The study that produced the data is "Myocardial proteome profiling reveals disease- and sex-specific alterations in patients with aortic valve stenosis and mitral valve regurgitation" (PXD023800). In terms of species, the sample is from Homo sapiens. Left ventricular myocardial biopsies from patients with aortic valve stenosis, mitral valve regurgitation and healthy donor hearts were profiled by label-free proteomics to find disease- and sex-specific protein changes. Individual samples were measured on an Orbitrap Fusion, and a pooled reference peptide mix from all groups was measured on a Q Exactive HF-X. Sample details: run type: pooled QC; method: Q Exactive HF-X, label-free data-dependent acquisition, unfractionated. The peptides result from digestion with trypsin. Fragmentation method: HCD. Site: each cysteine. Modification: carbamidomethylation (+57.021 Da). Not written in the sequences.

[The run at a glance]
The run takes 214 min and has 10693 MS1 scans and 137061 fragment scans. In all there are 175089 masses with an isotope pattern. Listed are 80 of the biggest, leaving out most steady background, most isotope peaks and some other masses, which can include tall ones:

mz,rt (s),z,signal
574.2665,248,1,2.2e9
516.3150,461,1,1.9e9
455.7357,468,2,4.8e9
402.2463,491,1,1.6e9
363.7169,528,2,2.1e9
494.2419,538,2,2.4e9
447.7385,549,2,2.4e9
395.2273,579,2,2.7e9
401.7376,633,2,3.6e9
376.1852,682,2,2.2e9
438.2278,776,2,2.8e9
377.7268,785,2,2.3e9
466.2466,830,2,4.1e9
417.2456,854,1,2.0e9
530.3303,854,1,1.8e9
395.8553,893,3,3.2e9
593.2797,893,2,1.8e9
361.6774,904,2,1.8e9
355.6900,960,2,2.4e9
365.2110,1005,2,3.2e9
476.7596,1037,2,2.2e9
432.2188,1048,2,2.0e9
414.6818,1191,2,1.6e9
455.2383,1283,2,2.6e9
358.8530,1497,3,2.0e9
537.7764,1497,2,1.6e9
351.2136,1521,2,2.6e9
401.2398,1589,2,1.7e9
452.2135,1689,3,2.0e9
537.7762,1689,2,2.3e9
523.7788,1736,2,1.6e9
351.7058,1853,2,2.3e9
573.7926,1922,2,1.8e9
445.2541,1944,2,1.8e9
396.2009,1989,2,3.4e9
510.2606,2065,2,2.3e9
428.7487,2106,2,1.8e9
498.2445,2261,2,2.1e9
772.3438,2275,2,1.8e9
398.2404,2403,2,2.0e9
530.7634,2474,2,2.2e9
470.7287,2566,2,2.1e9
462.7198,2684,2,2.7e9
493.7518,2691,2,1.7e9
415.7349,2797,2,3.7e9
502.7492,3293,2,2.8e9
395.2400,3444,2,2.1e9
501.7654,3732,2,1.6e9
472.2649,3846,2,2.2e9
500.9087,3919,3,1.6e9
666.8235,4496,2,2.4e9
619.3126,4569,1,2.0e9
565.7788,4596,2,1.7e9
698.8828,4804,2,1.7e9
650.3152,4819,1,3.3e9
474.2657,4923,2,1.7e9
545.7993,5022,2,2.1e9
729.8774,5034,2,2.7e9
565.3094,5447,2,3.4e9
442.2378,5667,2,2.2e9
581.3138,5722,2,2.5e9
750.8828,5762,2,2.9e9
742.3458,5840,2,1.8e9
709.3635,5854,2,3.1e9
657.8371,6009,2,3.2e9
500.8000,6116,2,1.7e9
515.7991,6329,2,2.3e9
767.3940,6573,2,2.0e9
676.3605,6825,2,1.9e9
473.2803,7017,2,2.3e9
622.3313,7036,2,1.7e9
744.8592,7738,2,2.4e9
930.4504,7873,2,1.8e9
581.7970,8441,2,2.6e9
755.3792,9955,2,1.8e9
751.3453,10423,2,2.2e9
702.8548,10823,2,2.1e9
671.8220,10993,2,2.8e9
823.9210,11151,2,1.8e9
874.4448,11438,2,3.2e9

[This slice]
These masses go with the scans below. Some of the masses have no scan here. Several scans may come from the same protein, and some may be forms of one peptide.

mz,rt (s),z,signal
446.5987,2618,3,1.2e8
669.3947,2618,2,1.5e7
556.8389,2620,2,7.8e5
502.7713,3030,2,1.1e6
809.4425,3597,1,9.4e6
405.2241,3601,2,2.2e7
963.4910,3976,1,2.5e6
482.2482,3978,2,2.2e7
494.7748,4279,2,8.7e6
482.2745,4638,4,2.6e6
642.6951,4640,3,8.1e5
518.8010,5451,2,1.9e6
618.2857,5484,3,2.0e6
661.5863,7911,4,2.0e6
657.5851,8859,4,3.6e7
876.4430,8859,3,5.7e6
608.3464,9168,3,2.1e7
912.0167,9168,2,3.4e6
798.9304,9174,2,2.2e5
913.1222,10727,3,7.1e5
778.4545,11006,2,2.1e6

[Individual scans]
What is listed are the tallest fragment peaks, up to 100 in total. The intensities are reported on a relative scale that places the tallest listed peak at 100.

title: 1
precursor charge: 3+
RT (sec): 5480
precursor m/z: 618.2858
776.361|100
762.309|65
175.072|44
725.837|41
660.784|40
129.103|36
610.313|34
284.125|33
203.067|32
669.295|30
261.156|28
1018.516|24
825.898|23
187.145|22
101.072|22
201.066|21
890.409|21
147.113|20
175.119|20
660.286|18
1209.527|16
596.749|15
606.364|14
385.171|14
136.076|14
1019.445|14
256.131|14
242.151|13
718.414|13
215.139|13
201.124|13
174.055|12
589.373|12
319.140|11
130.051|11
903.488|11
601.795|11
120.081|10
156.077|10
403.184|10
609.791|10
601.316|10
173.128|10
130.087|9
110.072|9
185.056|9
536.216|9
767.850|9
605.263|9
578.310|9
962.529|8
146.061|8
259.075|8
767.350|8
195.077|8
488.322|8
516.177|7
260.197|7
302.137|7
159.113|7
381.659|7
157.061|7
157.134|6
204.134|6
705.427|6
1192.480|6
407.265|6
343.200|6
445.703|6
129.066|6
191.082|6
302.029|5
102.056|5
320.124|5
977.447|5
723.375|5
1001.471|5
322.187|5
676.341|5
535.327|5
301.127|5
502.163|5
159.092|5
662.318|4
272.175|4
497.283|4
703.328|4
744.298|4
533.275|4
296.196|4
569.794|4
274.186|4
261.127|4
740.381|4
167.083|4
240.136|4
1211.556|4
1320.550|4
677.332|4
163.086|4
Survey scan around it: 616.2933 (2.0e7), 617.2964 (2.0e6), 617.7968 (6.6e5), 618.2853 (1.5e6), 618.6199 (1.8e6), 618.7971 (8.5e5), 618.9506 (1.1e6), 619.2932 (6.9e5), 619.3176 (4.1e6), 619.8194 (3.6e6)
Identified fragments:
y1 +K 147.113
y2 +G 204.134
y3 +G 261.156
y5 +CD 536.216
y7 +PE 762.309
y7²⁺ 381.659
y8 +K 890.409
y8²⁺ 445.703
y9 +E 1019.445
y10 +W[Trp->Kynurenin] 1209.527
y10²⁺ 605.263
y11²⁺ +Q 669.295
y12²⁺ +L 725.837
y13²⁺ +T 776.361
y14²⁺ +V 825.898
b2 +DS 203.067
b3 +V 302.137
b4 +T 403.184
y1-H2O 129.103
y1-NH3 130.087
y7-H2O 744.298
y10-NH3 1192.480
y10-NH3²⁺ 596.749
y11-NH3 1320.550
y11-H2O²⁺ 660.286
y11-NH3²⁺ 660.784
y13-H2O²⁺ 767.350
y13-NH3²⁺ 767.850
b2-H2O 185.056
b3-H2O 284.125
b4-H2O 385.171
a2 175.072
internal-VT-CO 173.128
internal-TL-CO 187.145
internal-VT 201.124
internal-TL 215.139
internal-LQ 242.151
internal-QW[Trp->Kynurenin] 319.140
internal-W[Trp->Kynurenin]E 320.124
internal-TLQ 343.200
internal-PECD 502.163
internal-TLQW[Trp->Kynurenin] 533.275
immonium Q 101.072
immonium E 102.056
immonium W 159.092
Proposed peptide: DSVTLQW[Trp->Kynurenin]EKPECDGGK - 0.90

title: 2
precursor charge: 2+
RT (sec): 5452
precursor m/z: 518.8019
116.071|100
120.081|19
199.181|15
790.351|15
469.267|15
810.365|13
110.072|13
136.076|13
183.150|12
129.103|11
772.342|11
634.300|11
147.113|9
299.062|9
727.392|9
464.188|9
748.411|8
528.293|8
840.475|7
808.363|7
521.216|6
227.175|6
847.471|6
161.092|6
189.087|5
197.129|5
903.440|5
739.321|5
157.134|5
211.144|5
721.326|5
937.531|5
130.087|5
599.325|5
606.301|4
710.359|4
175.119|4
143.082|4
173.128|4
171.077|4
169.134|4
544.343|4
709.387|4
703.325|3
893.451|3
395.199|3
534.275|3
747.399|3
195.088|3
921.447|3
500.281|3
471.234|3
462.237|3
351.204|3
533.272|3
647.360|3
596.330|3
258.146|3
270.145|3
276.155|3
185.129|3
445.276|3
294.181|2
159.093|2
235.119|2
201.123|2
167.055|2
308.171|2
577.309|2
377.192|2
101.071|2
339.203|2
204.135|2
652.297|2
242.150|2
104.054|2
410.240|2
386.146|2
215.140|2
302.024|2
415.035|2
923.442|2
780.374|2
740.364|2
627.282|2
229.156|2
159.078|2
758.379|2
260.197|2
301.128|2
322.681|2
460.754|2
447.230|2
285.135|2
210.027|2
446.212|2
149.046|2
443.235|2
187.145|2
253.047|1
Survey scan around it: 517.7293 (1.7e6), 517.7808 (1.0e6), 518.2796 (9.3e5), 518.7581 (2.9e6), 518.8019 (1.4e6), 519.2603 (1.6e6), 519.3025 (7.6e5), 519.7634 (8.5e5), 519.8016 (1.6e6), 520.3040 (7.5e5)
Identified fragments:
y1 +K 147.113
y2 +F 294.181
y4 +PH 528.293
y5 +A 599.325
y6 +Q 727.392
y7 +I 840.475
y8 +P 937.531
y8²⁺ 469.267
b2 +VP 197.129
y1-H2O 129.103
y1-NH3 130.087
y6-NH3 710.359
y8-NH3²⁺ 460.754
a2 169.134
internal-PIQ 339.203
internal-PIQA 410.240
immonium Q 101.071
immonium H 110.072
immonium F 120.081
Proposed peptide: VPIQAPHFK - 0.99

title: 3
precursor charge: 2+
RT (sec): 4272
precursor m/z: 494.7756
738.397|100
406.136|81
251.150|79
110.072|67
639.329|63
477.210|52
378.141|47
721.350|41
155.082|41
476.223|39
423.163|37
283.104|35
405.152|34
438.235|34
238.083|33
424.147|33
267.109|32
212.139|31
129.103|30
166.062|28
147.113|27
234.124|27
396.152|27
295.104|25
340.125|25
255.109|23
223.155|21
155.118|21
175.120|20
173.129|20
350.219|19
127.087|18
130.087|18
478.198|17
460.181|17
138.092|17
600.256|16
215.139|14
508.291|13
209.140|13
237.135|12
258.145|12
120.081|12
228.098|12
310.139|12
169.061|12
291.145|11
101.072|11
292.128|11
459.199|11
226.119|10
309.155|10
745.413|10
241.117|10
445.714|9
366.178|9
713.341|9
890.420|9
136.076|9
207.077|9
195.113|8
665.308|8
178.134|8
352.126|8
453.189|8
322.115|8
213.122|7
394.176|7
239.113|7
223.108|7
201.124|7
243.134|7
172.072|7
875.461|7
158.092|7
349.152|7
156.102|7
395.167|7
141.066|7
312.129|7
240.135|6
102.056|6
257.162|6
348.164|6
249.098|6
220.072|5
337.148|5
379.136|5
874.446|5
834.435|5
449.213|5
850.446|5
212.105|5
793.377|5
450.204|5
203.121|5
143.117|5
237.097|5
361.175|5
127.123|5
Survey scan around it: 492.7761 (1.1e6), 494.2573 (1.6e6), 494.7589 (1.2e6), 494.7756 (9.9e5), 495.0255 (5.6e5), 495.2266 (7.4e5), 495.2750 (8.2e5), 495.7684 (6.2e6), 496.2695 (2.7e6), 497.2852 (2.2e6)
Identified fragments:
y1 +R 175.120
y4 +YIG 508.291
y5 +M 639.329
y6 +V 738.397
y7 +H 875.461
y7²⁺ 438.235
b2 +LH 251.150
b3 +V 350.219
y1-NH3 158.092
a2 223.155
immonium H 110.072
immonium Y 136.076
Proposed peptide: LHVMYIGR - 0.98

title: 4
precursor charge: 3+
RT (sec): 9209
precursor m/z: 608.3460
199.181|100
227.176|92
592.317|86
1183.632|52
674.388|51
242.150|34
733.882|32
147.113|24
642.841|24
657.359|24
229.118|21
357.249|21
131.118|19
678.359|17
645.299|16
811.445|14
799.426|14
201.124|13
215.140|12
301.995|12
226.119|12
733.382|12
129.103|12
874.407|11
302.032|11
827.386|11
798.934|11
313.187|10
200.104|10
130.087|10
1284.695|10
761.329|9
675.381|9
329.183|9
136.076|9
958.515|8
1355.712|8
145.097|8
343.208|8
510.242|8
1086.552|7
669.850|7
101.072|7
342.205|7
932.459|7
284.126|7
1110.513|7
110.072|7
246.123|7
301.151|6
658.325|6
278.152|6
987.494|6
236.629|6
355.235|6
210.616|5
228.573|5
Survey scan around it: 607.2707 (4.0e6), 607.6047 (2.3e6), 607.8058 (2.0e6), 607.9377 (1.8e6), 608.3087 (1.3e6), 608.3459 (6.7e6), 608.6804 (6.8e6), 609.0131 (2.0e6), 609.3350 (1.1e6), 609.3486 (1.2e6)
Identified fragments:
y1 +K 147.113
y3 +PL 357.249
y6 +PGY 674.388
y7 +H 811.445
y8 +F 958.515
y10 +PQ 1183.632
y10²⁺ 592.317
y11²⁺ +T 642.841
y12 +A 1355.712
y12²⁺ 678.359
y14²⁺ +LQ 798.934
b2 +LL 227.176
y1-H2O 129.103
y1-NH3 130.087
y6-NH3 657.359
y6-NH3²⁺ 329.183
y12-NH3²⁺ 669.850
y13-H2O²⁺ 733.382
a2 199.181
internal-QA 200.104
internal-PQ 226.119
internal-LQ 242.150
internal-QAT 301.151
internal-LQA 313.187
internal-LLQ 355.235
immonium Q 101.072
immonium H 110.072
immonium Y 136.076
Proposed peptide: LLLQATPQFHPGYPLK - 0.99

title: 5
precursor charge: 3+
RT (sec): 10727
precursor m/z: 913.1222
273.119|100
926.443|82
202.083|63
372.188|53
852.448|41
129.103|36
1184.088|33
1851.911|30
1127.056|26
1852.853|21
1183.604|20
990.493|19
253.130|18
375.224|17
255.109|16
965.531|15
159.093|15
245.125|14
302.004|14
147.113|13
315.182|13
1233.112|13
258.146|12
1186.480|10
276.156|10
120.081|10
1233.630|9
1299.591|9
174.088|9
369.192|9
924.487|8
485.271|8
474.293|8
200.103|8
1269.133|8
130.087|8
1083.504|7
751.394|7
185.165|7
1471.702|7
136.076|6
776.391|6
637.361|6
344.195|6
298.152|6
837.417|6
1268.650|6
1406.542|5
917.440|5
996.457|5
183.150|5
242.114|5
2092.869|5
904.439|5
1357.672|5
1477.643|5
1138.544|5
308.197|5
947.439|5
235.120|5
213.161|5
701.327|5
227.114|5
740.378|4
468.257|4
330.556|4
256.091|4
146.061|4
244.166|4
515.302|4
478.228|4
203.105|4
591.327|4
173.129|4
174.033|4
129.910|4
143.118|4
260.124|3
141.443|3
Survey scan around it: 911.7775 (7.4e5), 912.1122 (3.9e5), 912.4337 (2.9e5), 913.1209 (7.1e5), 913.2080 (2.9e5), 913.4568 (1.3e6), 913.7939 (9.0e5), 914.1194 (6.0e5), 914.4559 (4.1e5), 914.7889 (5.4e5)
Identified fragments:
y1 +K 147.113
y2 +E 276.156
y3 +V 375.224
y4 +V 474.293
y5 +Y 637.361
y6 +N 751.394
y7 +T 852.448
y8 +I 965.531
y13 1471.702
y17²⁺ 926.443
y18²⁺ +K 990.493
y20²⁺ +SW 1127.056
y21²⁺ +I 1183.604
y22²⁺ +V 1233.112
y23²⁺ +A 1268.650
b2 +NS 202.083
b3 +A 273.119
b4 +V 372.188
b5 +I 485.271
y1-H2O 129.103
y1-NH3 130.087
y2-H2O 258.146
y17-H2O²⁺ 917.440
b3-H2O 255.109
b3-NH3 256.091
b7-H2O 740.378
a2 174.088
a3 245.125
a4 344.195
internal-VI-CO 185.165
internal-VI 213.161
internal-WK 315.182
internal-TNYV 478.228
internal-ISWK 515.302
immonium Y 136.076
immonium W 159.093
Proposed peptide: NSAVISWKPPADDGGSW[Trp->Kynurenin]ITNYVVEK - 0.80

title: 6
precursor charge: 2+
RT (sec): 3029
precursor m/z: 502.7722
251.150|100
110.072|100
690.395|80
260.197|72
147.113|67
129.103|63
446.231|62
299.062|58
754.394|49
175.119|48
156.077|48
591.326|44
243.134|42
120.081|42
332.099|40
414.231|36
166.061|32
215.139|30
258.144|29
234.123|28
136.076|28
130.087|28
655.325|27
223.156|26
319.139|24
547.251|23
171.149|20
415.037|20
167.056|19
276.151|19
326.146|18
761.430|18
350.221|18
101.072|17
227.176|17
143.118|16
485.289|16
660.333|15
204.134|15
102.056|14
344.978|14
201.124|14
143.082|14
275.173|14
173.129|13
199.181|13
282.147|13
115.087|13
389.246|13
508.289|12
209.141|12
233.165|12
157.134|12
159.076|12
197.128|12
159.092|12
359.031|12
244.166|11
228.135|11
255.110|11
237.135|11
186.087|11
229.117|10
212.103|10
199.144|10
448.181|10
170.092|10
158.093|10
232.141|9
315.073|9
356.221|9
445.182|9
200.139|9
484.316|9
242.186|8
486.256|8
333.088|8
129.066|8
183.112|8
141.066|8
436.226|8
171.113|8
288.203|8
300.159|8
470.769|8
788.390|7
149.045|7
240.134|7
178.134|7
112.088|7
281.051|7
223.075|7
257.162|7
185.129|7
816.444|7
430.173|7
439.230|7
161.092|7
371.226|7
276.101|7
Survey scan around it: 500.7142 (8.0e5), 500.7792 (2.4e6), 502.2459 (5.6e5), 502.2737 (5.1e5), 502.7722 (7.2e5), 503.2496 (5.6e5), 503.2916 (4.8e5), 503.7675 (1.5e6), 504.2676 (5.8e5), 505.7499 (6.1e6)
Compared with scan 3, this peptide measures about 15.99 Da heavier. Shared peaks include that scan's b2, b3, y1 and y4. Shifted by that mass, divided by the ion's charge: that scan's y5 to 655.325, y6 to 754.394, y7²⁺ to 446.231.
Identified fragments:
y1 +R 175.119
y2 +G 232.141
y4 +YI 508.289
y5 +M[Oxidation] 655.325
y6 +V 754.394
y7²⁺ +H 446.231
b2 +LH 251.150
b3 +V 350.221
y1-NH3 158.093
y5-CH4SO 591.326
y6-CH4SO 690.395
y7-CH4SO²⁺ 414.231
a2 223.156
parent-CH4SO²⁺ 470.769
immonium H 110.072
immonium R-NH3 112.088
immonium Y 136.076
Proposed peptide: LHVM[Oxidation]YIGR - 0.99

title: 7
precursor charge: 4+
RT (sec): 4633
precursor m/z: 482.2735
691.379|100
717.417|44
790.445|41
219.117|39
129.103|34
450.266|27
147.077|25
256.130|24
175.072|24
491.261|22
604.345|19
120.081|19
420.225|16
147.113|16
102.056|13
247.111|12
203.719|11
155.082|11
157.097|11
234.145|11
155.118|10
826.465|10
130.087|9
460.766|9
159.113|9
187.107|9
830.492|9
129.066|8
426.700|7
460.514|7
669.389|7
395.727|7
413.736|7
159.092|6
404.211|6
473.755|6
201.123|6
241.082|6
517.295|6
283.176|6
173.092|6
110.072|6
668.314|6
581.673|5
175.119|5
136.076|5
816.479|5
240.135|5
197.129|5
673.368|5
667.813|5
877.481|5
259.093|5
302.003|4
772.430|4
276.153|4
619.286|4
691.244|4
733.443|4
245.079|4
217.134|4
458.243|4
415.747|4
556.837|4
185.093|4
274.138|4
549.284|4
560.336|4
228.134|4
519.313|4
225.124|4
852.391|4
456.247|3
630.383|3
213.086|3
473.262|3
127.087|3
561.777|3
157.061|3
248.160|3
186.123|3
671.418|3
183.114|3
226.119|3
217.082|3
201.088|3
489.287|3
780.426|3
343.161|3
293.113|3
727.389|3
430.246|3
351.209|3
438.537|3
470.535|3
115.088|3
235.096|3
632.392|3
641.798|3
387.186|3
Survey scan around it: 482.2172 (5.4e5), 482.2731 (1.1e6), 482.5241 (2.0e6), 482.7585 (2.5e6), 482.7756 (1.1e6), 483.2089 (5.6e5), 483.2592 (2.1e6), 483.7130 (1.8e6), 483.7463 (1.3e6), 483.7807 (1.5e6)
Identified fragments:
y1 +K 147.113
y2 +T 248.160
y5 +TAV 519.313
y6 +I 632.392
y7 +T 733.443
y8 +P 830.492
y8²⁺ 415.747
y11²⁺ +PGK 556.837
y14²⁺ +PGA 669.389
y15³⁺ +K 489.287
y18⁴⁺ +PFE 460.514
b2 +SP 185.093
y1-H2O 129.103
y1-NH3 130.087
y4-NH3²⁺ 201.123
a2 157.097
immonium E 102.056
immonium F 120.081
y18⁴⁺+i 460.766
Proposed peptide: SPFEKPGAPGKPTITAVTK - 0.90

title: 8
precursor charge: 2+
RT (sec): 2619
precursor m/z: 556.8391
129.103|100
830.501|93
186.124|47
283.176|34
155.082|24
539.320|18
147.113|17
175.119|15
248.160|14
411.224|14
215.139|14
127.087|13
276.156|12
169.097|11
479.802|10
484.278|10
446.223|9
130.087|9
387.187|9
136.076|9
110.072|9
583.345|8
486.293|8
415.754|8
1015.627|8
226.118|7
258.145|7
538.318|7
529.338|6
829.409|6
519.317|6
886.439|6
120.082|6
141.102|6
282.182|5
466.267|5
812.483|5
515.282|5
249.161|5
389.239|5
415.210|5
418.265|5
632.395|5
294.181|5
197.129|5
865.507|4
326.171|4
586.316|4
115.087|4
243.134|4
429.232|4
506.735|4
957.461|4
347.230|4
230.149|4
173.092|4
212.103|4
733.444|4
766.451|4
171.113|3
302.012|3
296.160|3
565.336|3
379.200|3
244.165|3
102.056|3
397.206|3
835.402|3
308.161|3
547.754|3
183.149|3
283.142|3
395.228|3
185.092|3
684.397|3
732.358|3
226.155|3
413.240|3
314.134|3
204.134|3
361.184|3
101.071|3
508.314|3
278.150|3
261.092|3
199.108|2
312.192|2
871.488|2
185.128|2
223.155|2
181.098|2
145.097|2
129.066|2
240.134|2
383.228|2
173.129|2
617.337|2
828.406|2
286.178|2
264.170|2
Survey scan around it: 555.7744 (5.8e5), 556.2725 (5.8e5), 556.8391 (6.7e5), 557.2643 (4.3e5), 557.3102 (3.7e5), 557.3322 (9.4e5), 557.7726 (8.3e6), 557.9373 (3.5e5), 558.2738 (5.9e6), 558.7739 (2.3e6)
Against scan 7, the neutral mass is about 813.40 Da lighter. Shared peaks include that scan's y1, y2, y5, y6, y7, y8 and y8²⁺.
Identified fragments:
y1 +K 147.113
y2 +T 248.160
y3 +V 347.230
y4 +A 418.265
y5 +T 519.317
y6 +I 632.395
y7 +T 733.444
y8 +P 830.501
y8²⁺ 415.754
y9²⁺ +K 479.802
y10 +G 1015.627
y10²⁺ 508.314
b2 +PG 155.082
b3 +K 283.176
b8 766.451
b9 +V 865.507
y1-H2O 129.103
y1-NH3 130.087
y2-H2O 230.149
y8-H2O 812.483
a2 127.087
internal-ITA 286.178
internal-PTI-H2O 294.181
internal-PTI 312.192
internal-PTIT 413.240
internal-PTITA 484.278
internal-PTITAV 583.345
Proposed peptide: PGKPTITAVTK - 0.99

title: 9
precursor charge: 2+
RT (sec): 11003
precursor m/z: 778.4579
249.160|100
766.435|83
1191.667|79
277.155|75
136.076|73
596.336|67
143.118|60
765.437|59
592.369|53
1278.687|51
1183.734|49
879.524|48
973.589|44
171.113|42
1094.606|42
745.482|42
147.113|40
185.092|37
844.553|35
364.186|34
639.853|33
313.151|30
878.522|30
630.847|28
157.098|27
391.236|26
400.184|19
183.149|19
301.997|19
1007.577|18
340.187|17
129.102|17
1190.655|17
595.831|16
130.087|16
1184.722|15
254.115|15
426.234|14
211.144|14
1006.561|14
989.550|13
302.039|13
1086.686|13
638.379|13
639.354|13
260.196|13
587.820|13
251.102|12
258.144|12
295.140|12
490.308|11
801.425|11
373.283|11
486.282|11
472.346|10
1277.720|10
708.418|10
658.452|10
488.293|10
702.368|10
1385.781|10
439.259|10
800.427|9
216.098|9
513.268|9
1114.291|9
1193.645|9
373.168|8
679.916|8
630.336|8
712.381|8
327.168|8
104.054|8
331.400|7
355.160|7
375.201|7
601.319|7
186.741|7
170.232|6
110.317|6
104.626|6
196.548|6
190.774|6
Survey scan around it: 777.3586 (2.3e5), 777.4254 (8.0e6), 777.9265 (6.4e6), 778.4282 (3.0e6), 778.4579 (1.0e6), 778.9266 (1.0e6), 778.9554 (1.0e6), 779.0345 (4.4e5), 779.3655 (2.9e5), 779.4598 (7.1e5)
Identified fragments:
y1 +K 147.113
y2 +I 260.196
y3 +I 373.283
y4 +V 472.346
y6 +SV 658.452
y7 +S 745.482
y8 +V 844.553
y9 +E 973.589
y10 +L 1086.686
y11 +P 1183.734
y11²⁺ 592.369
y13 +SD 1385.781
b2 +GI 171.113
b3 +S 258.144
b4 +D 373.168
y1-H2O 129.102
y1-NH3 130.087
b4-H2O 355.160
b13-H2O 1278.687
a2 143.118
internal-PLE 340.187
internal-PLEV 439.259
Proposed peptide: GISDPLEVSSVVIIK - 0.90

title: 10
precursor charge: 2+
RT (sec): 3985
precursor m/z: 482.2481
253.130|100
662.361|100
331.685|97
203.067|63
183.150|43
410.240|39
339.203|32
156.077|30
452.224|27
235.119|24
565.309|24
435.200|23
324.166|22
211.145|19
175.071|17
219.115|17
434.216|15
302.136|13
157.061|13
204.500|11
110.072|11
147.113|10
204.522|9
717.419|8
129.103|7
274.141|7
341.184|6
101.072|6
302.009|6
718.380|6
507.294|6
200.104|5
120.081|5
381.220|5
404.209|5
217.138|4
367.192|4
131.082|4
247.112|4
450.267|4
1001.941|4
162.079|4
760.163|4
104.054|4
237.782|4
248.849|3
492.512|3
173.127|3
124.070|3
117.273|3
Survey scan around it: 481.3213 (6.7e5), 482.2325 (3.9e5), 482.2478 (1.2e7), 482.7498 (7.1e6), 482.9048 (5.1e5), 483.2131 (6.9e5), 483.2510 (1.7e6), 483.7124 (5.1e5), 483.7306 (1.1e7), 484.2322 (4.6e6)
Identified fragments:
y1 +H 156.077
y2 +P 253.130
y3 +A 324.166
y4 +Q 452.224
y5 +I 565.309
y6 +P 662.361
y6²⁺ 331.685
y7²⁺ +V 381.220
b2 +SD 203.067
b3 +V 302.136
y2-H2O 235.119
y4-H2O 434.216
y4-NH3 435.200
a2 175.071
a3 274.141
internal-PI-CO 183.150
internal-QA 200.104
internal-PI 211.145
internal-PIQ 339.203
internal-PIQA 410.240
internal-PIQAP 507.294
immonium Q 101.072
immonium H 110.072
Proposed peptide: SDVPIQAPH - 0.99

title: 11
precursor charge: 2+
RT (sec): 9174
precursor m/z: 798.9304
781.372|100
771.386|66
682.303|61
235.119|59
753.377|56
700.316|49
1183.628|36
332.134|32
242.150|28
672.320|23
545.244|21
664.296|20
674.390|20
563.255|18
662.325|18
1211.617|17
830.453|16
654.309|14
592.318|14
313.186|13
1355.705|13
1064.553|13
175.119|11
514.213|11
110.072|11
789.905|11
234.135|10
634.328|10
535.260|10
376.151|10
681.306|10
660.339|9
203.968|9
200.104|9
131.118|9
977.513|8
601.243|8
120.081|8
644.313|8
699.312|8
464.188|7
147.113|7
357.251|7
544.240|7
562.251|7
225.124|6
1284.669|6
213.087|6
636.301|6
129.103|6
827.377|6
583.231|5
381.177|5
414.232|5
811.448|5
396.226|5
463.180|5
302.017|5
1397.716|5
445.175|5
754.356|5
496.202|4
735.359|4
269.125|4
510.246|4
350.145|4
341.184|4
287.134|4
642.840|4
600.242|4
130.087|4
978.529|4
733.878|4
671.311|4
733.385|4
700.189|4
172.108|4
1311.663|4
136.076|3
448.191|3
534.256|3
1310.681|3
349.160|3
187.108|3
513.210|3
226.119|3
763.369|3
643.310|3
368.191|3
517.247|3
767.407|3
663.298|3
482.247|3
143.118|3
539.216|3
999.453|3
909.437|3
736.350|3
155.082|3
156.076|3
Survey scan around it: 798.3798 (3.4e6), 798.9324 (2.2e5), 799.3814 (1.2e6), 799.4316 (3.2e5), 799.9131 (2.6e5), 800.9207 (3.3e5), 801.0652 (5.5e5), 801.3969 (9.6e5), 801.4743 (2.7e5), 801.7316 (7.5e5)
Compared with scan 4, this peptide measures about 226.17 Da lighter. The peaks in common include that scan's y1, y3, y6, y7, y10, y10²⁺, y11²⁺ and y12.
Identified fragments:
y1 +K 147.113
y3 +PL 357.251
y6 +PGY 674.390
y7 +H 811.448
y10 +PQF 1183.628
y10²⁺ 592.318
y11 +T 1284.669
y11²⁺ 642.840
y12 +A 1355.705
b2 +LQ 242.150
b3 +A 313.186
b4 +T 414.232
y1-H2O 129.103
y1-NH3 130.087
y11-NH3²⁺ 634.328
y13-H2O²⁺ 733.385
y13-NH3²⁺ 733.878
b2-NH3 225.124
b4-H2O 396.226
b12-H2O²⁺ 660.339
immonium H 110.072
immonium F 120.081
immonium Y 136.076
Proposed peptide: LQATPQFHPGYPLK - 0.99

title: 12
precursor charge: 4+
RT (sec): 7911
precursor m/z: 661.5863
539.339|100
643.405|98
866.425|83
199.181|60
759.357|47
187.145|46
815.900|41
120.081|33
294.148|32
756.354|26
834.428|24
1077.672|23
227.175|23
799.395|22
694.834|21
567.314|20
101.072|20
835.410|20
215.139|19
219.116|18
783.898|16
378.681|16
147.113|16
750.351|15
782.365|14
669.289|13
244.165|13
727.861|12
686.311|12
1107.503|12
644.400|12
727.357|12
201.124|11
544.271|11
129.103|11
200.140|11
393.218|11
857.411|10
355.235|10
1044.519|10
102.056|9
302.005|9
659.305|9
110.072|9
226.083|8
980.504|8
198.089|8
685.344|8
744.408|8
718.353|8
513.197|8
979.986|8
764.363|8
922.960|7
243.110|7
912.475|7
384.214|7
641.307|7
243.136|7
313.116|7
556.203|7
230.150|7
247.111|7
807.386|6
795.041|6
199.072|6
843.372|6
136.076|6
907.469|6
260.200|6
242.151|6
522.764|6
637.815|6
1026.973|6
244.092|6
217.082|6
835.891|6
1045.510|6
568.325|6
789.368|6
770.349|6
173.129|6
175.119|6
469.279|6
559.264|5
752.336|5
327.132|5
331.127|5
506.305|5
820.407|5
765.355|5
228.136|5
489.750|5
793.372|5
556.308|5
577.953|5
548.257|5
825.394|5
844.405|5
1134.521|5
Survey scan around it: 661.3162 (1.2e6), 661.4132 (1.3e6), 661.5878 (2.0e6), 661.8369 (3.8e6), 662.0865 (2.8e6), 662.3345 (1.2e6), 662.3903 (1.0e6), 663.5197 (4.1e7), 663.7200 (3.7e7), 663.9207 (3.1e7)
Identified fragments:
y1 +K 147.113
y2 +M[Oxidation] 294.148
y3 +V 393.218
y4 +L 506.305
y6 +TH 744.408
y7 +Y 907.469
y8 +H 1044.519
y8²⁺ 522.764
y10²⁺ +TE 637.815
y11²⁺ +N 694.834
y12²⁺ +E 759.357
y13²⁺ +I 815.900
y13³⁺ 544.271
y14²⁺ +T 866.425
y14³⁺ 577.953
y15²⁺ +I 922.960
y16²⁺ +N 979.986
b2 +LL 227.175
b3 +Q 355.235
b4 +N 469.279
b5 +S 556.308
b6 +E 685.344
b7 +N 799.395
b8 +I 912.475
y1-H2O 129.103
y2-CH4SO 230.150
y11-NH3²⁺ 686.311
y12-CH4SO²⁺ 727.357
y12-H2O²⁺ 750.351
y13-CH4SO²⁺ 783.898
y13-NH3²⁺ 807.386
y14-CH4SO²⁺ 834.428
y14-H2O²⁺ 857.411
b7-NH3 782.365
a2 199.181
internal-NSE-H2O 313.116
internal-NSE 331.127
immonium Q 101.072
immonium E 102.056
immonium H 110.072
immonium Y 136.076
y12-CH4SO²⁺+i 727.861
Proposed peptide: LLQNSENITIENTEHYTHLVM[Oxidation]K - 0.99

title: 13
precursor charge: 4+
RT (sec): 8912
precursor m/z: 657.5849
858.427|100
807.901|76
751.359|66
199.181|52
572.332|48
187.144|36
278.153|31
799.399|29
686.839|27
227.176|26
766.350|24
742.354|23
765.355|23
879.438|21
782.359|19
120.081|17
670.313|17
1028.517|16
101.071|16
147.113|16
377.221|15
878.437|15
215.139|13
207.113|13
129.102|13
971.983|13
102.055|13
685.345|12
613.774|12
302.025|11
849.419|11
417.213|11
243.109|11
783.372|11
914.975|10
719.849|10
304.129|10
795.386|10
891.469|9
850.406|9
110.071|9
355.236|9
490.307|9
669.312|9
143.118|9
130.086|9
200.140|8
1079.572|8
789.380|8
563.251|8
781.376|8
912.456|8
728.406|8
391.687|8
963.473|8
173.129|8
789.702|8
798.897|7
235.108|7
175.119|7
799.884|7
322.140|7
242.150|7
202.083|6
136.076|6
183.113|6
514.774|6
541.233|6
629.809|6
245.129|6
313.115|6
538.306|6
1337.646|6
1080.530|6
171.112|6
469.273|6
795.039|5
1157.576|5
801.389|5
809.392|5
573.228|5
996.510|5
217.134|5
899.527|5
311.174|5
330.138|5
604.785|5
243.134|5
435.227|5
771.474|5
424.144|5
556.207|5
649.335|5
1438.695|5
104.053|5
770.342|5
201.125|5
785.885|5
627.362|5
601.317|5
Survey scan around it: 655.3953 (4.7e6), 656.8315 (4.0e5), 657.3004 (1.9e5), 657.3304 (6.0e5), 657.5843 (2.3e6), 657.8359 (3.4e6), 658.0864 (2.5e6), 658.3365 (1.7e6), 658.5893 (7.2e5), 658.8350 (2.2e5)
Compared with scan 12, this peptide measures about 16.01 Da lighter. The peaks in common include that scan's b2, b3, b4, b6, b7 and y1. Moved by the same mass: that scan's y3 to 377.221, y4 to 490.307, y6 to 728.406, y7 to 891.469, y8 to 1028.517.
Identified fragments:
y1 +K 147.113
y2 +M 278.153
y3 +V 377.221
y4 +L 490.307
y5 +H 627.362
y6 +T 728.406
y7 +Y 891.469
y8 +H 1028.517
y8²⁺ 514.774
y9 +E 1157.576
y10²⁺ +T 629.809
y11²⁺ +N 686.839
y12²⁺ +E 751.359
y13²⁺ +I 807.901
y14²⁺ +T 858.427
y15²⁺ +I 914.975
y16²⁺ +N 971.983
b2 +LL 227.176
b3 +Q 355.236
b4 +N 469.273
b6 +SE 685.345
b7 +N 799.399
y1-H2O 129.102
y1-NH3 130.086
y12-H2O²⁺ 742.354
y13-H2O²⁺ 798.897
y14-H2O²⁺ 849.419
y16-NH3²⁺ 963.473
b5-H2O 538.306
b7-H2O 781.376
b7-NH3 782.359
b9-NH3 996.510
a2 199.181
internal-IT-CO 187.144
internal-NS 202.083
internal-IT 215.139
internal-LQ 242.150
internal-QN 243.109
internal-IE 243.134
immonium Q 101.071
immonium E 102.055
immonium M 104.053
immonium H 110.071
immonium Y 136.076
Proposed peptide: LLQNSENITIENTEHYTHLVMK - 0.99

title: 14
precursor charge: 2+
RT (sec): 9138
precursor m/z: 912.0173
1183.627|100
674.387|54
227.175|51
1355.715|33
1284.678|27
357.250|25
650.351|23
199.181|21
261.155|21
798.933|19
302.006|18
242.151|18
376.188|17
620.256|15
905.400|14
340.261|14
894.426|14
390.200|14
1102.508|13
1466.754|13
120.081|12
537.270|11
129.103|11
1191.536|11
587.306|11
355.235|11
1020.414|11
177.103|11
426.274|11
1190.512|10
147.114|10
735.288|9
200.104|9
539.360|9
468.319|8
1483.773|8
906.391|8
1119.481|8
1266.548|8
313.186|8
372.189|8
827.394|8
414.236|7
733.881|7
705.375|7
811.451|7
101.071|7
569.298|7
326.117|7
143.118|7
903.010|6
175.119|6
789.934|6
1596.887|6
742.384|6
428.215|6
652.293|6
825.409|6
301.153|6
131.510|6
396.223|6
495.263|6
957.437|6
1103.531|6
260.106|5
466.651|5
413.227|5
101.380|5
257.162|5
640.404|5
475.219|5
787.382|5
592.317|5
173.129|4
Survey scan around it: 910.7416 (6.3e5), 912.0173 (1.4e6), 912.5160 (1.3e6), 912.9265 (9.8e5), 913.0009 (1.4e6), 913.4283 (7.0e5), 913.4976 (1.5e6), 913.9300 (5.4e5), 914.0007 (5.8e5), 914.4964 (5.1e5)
The same neutral mass as scan 4, at another charge. The peaks in common include scan 4's y1, y3, y6, y7, y10, y10²⁺, y12 and y14²⁺.
Identified fragments:
y1 +K 147.114
y3 +PL 357.250
y6 +PGY 674.387
y7 +H 811.451
y10 +PQF 1183.627
y10²⁺ 592.317
y11 +T 1284.678
y12 +A 1355.715
y13 +Q 1483.773
y13²⁺ 742.384
y14²⁺ +L 798.933
b2 +LL 227.175
b3 +L 340.261
b4 +Q 468.319
b5 +A 539.360
b6 +T 640.404
y1-H2O 129.103
y14-H2O²⁺ 789.934
a2 199.181
parent-H2O²⁺ 903.010
internal-QA 200.104
internal-LQ 242.151
internal-QAT 301.153
internal-LQA 313.186
internal-LLQ 355.235
internal-LQAT 414.236
internal-LLQA 426.274
immonium Q 101.071
immonium F 120.081
Proposed peptide: LLLQATPQFHPGYPLK - 0.99

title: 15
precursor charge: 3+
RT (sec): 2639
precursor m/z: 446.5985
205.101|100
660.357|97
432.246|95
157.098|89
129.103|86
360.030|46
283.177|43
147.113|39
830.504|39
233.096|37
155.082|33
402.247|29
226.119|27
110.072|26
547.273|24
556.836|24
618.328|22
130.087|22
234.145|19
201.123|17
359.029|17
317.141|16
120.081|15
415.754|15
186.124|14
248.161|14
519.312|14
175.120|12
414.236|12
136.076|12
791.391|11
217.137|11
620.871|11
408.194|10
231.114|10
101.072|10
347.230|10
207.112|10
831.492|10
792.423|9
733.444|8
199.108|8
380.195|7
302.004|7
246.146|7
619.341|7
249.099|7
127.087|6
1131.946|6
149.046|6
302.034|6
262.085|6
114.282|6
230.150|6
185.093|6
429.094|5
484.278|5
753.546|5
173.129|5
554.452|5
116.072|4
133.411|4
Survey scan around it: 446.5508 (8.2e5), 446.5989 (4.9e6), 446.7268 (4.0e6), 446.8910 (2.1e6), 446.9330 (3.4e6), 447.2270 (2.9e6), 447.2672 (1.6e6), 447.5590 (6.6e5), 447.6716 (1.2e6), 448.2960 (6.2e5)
Against scan 8, the neutral mass is about 225.11 Da heavier. The two peak together, so the shorter may have broken off the longer in the ion source. Shared peaks include scan 8's b2, y1, y2, y3, y5, y7, y8 and y8²⁺. Moved by the same mass, divided by the ion's charge: scan 8's y10²⁺ to 620.871 (y13²⁺ here).
Identified fragments:
y1 +K 147.113
y2 +T 248.161
y3 +V 347.230
y5 +TA 519.312
y7 +TI 733.444
y8 +P 830.504
y8²⁺ 415.754
y11²⁺ +PGK 556.836
y13²⁺ +GA 620.871
b2 +PG 155.082
b3 +A 226.119
b5 +PG 380.195
y1-H2O 129.103
y1-NH3 130.087
y2-H2O 230.150
y2-NH3²⁺ 116.072
y4-NH3²⁺ 201.123
a2 127.087
internal-PGK 283.177
internal-PTITA 484.278
Proposed peptide: PGAPGKPTITAVTK - 0.99

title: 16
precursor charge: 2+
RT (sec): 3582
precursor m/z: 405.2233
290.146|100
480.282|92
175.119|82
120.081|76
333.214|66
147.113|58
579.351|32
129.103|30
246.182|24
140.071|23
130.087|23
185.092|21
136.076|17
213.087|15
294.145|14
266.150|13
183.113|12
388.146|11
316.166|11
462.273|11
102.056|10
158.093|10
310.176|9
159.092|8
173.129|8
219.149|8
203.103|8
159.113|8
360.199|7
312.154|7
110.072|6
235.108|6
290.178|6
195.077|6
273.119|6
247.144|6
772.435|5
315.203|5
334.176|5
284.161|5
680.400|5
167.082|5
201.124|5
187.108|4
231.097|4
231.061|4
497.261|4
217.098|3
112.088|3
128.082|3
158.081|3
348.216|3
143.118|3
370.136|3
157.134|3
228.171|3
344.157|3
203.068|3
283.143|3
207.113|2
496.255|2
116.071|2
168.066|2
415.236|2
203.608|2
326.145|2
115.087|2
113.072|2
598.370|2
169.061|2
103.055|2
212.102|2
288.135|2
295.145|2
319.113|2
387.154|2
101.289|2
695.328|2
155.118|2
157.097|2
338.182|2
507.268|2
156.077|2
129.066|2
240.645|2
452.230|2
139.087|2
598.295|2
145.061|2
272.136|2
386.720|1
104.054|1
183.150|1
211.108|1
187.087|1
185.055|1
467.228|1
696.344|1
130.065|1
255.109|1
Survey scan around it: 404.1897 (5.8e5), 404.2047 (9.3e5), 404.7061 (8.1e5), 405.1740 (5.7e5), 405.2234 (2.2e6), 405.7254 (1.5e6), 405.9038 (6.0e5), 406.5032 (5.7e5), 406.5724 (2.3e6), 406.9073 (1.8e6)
Identified fragments:
y1 +K 147.113
y2 +V 246.182
y3 +S 333.214
y4 +F 480.282
y4²⁺ 240.645
y5 +V 579.351
y5²⁺ 290.178
y6 +T 680.400
b2 +ET 231.097
y1-H2O 129.103
y1-NH3 130.087
y2-H2O 228.171
y3-H2O 315.203
y4-H2O 462.273
b2-H2O 213.087
b3-H2O 312.154
a1 102.056
a2 203.103
internal-SV-CO 159.113
internal-TV-CO 173.129
internal-TV-H2O 183.113
internal-SV 187.108
internal-TV 201.124
internal-FS-CO 207.113
internal-FS-H2O 217.098
internal-VF-CO 219.149
internal-FS 235.108
internal-VF 247.144
internal-VFS-H2O 316.166
internal-VFS 334.176
immonium F 120.081
Proposed peptide: ETVFSVK - 0.99

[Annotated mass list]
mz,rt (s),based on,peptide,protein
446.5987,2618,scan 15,PGAPGKPTITAVTK,TTN
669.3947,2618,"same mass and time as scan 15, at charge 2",PGAPGKPTITAVTK,TTN
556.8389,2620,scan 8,PGKPTITAVTK,TTN
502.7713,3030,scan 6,LHVM[Oxidation]YIGR,TTN
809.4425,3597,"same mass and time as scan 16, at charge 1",ETVFSVK,TTN
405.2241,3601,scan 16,ETVFSVK,TTN
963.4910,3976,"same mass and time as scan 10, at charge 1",SDVPIQAPH,TTN
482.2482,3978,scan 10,SDVPIQAPH,TTN
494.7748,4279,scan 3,LHVMYIGR,TTN
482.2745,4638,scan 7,SPFEKPGAPGKPTITAVTK,TTN
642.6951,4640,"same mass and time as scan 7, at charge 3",SPFEKPGAPGKPTITAVTK,TTN
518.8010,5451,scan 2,VPIQAPHFK,TTN
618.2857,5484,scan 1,DSVTLQW[Trp->Kynurenin]EKPECDGGK,TTN
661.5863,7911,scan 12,LLQNSENITIENTEHYTHLVM[Oxidation]K,TTN
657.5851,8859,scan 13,LLQNSENITIENTEHYTHLVMK,TTN
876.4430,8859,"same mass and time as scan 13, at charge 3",LLQNSENITIENTEHYTHLVMK,TTN
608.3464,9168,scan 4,LLLQATPQFHPGYPLK,TTN
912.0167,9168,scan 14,LLLQATPQFHPGYPLK,TTN
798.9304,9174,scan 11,LQATPQFHPGYPLK,TTN
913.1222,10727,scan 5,NSAVISWKPPADDGGSW[Trp->Kynurenin]ITNYVVEK (uncertain),"TTN, if the peptide is right"
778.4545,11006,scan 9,GISDPLEVSSVVIIK,TTN

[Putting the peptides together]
- Scans 1, 2, 3, 4, 6, 7, 8, 9, 10, 11, 12, 13, 14, 15 and 16: 12 peptides of Titin (TTN, Q8WZ42). These scans cover residues 31372-31387, 31547-31562, 31575-31582, 31595-31616, 31732-31765, 31808-31814 and 31848-31858 of its 34350 residues. Scan 5 may belong here too.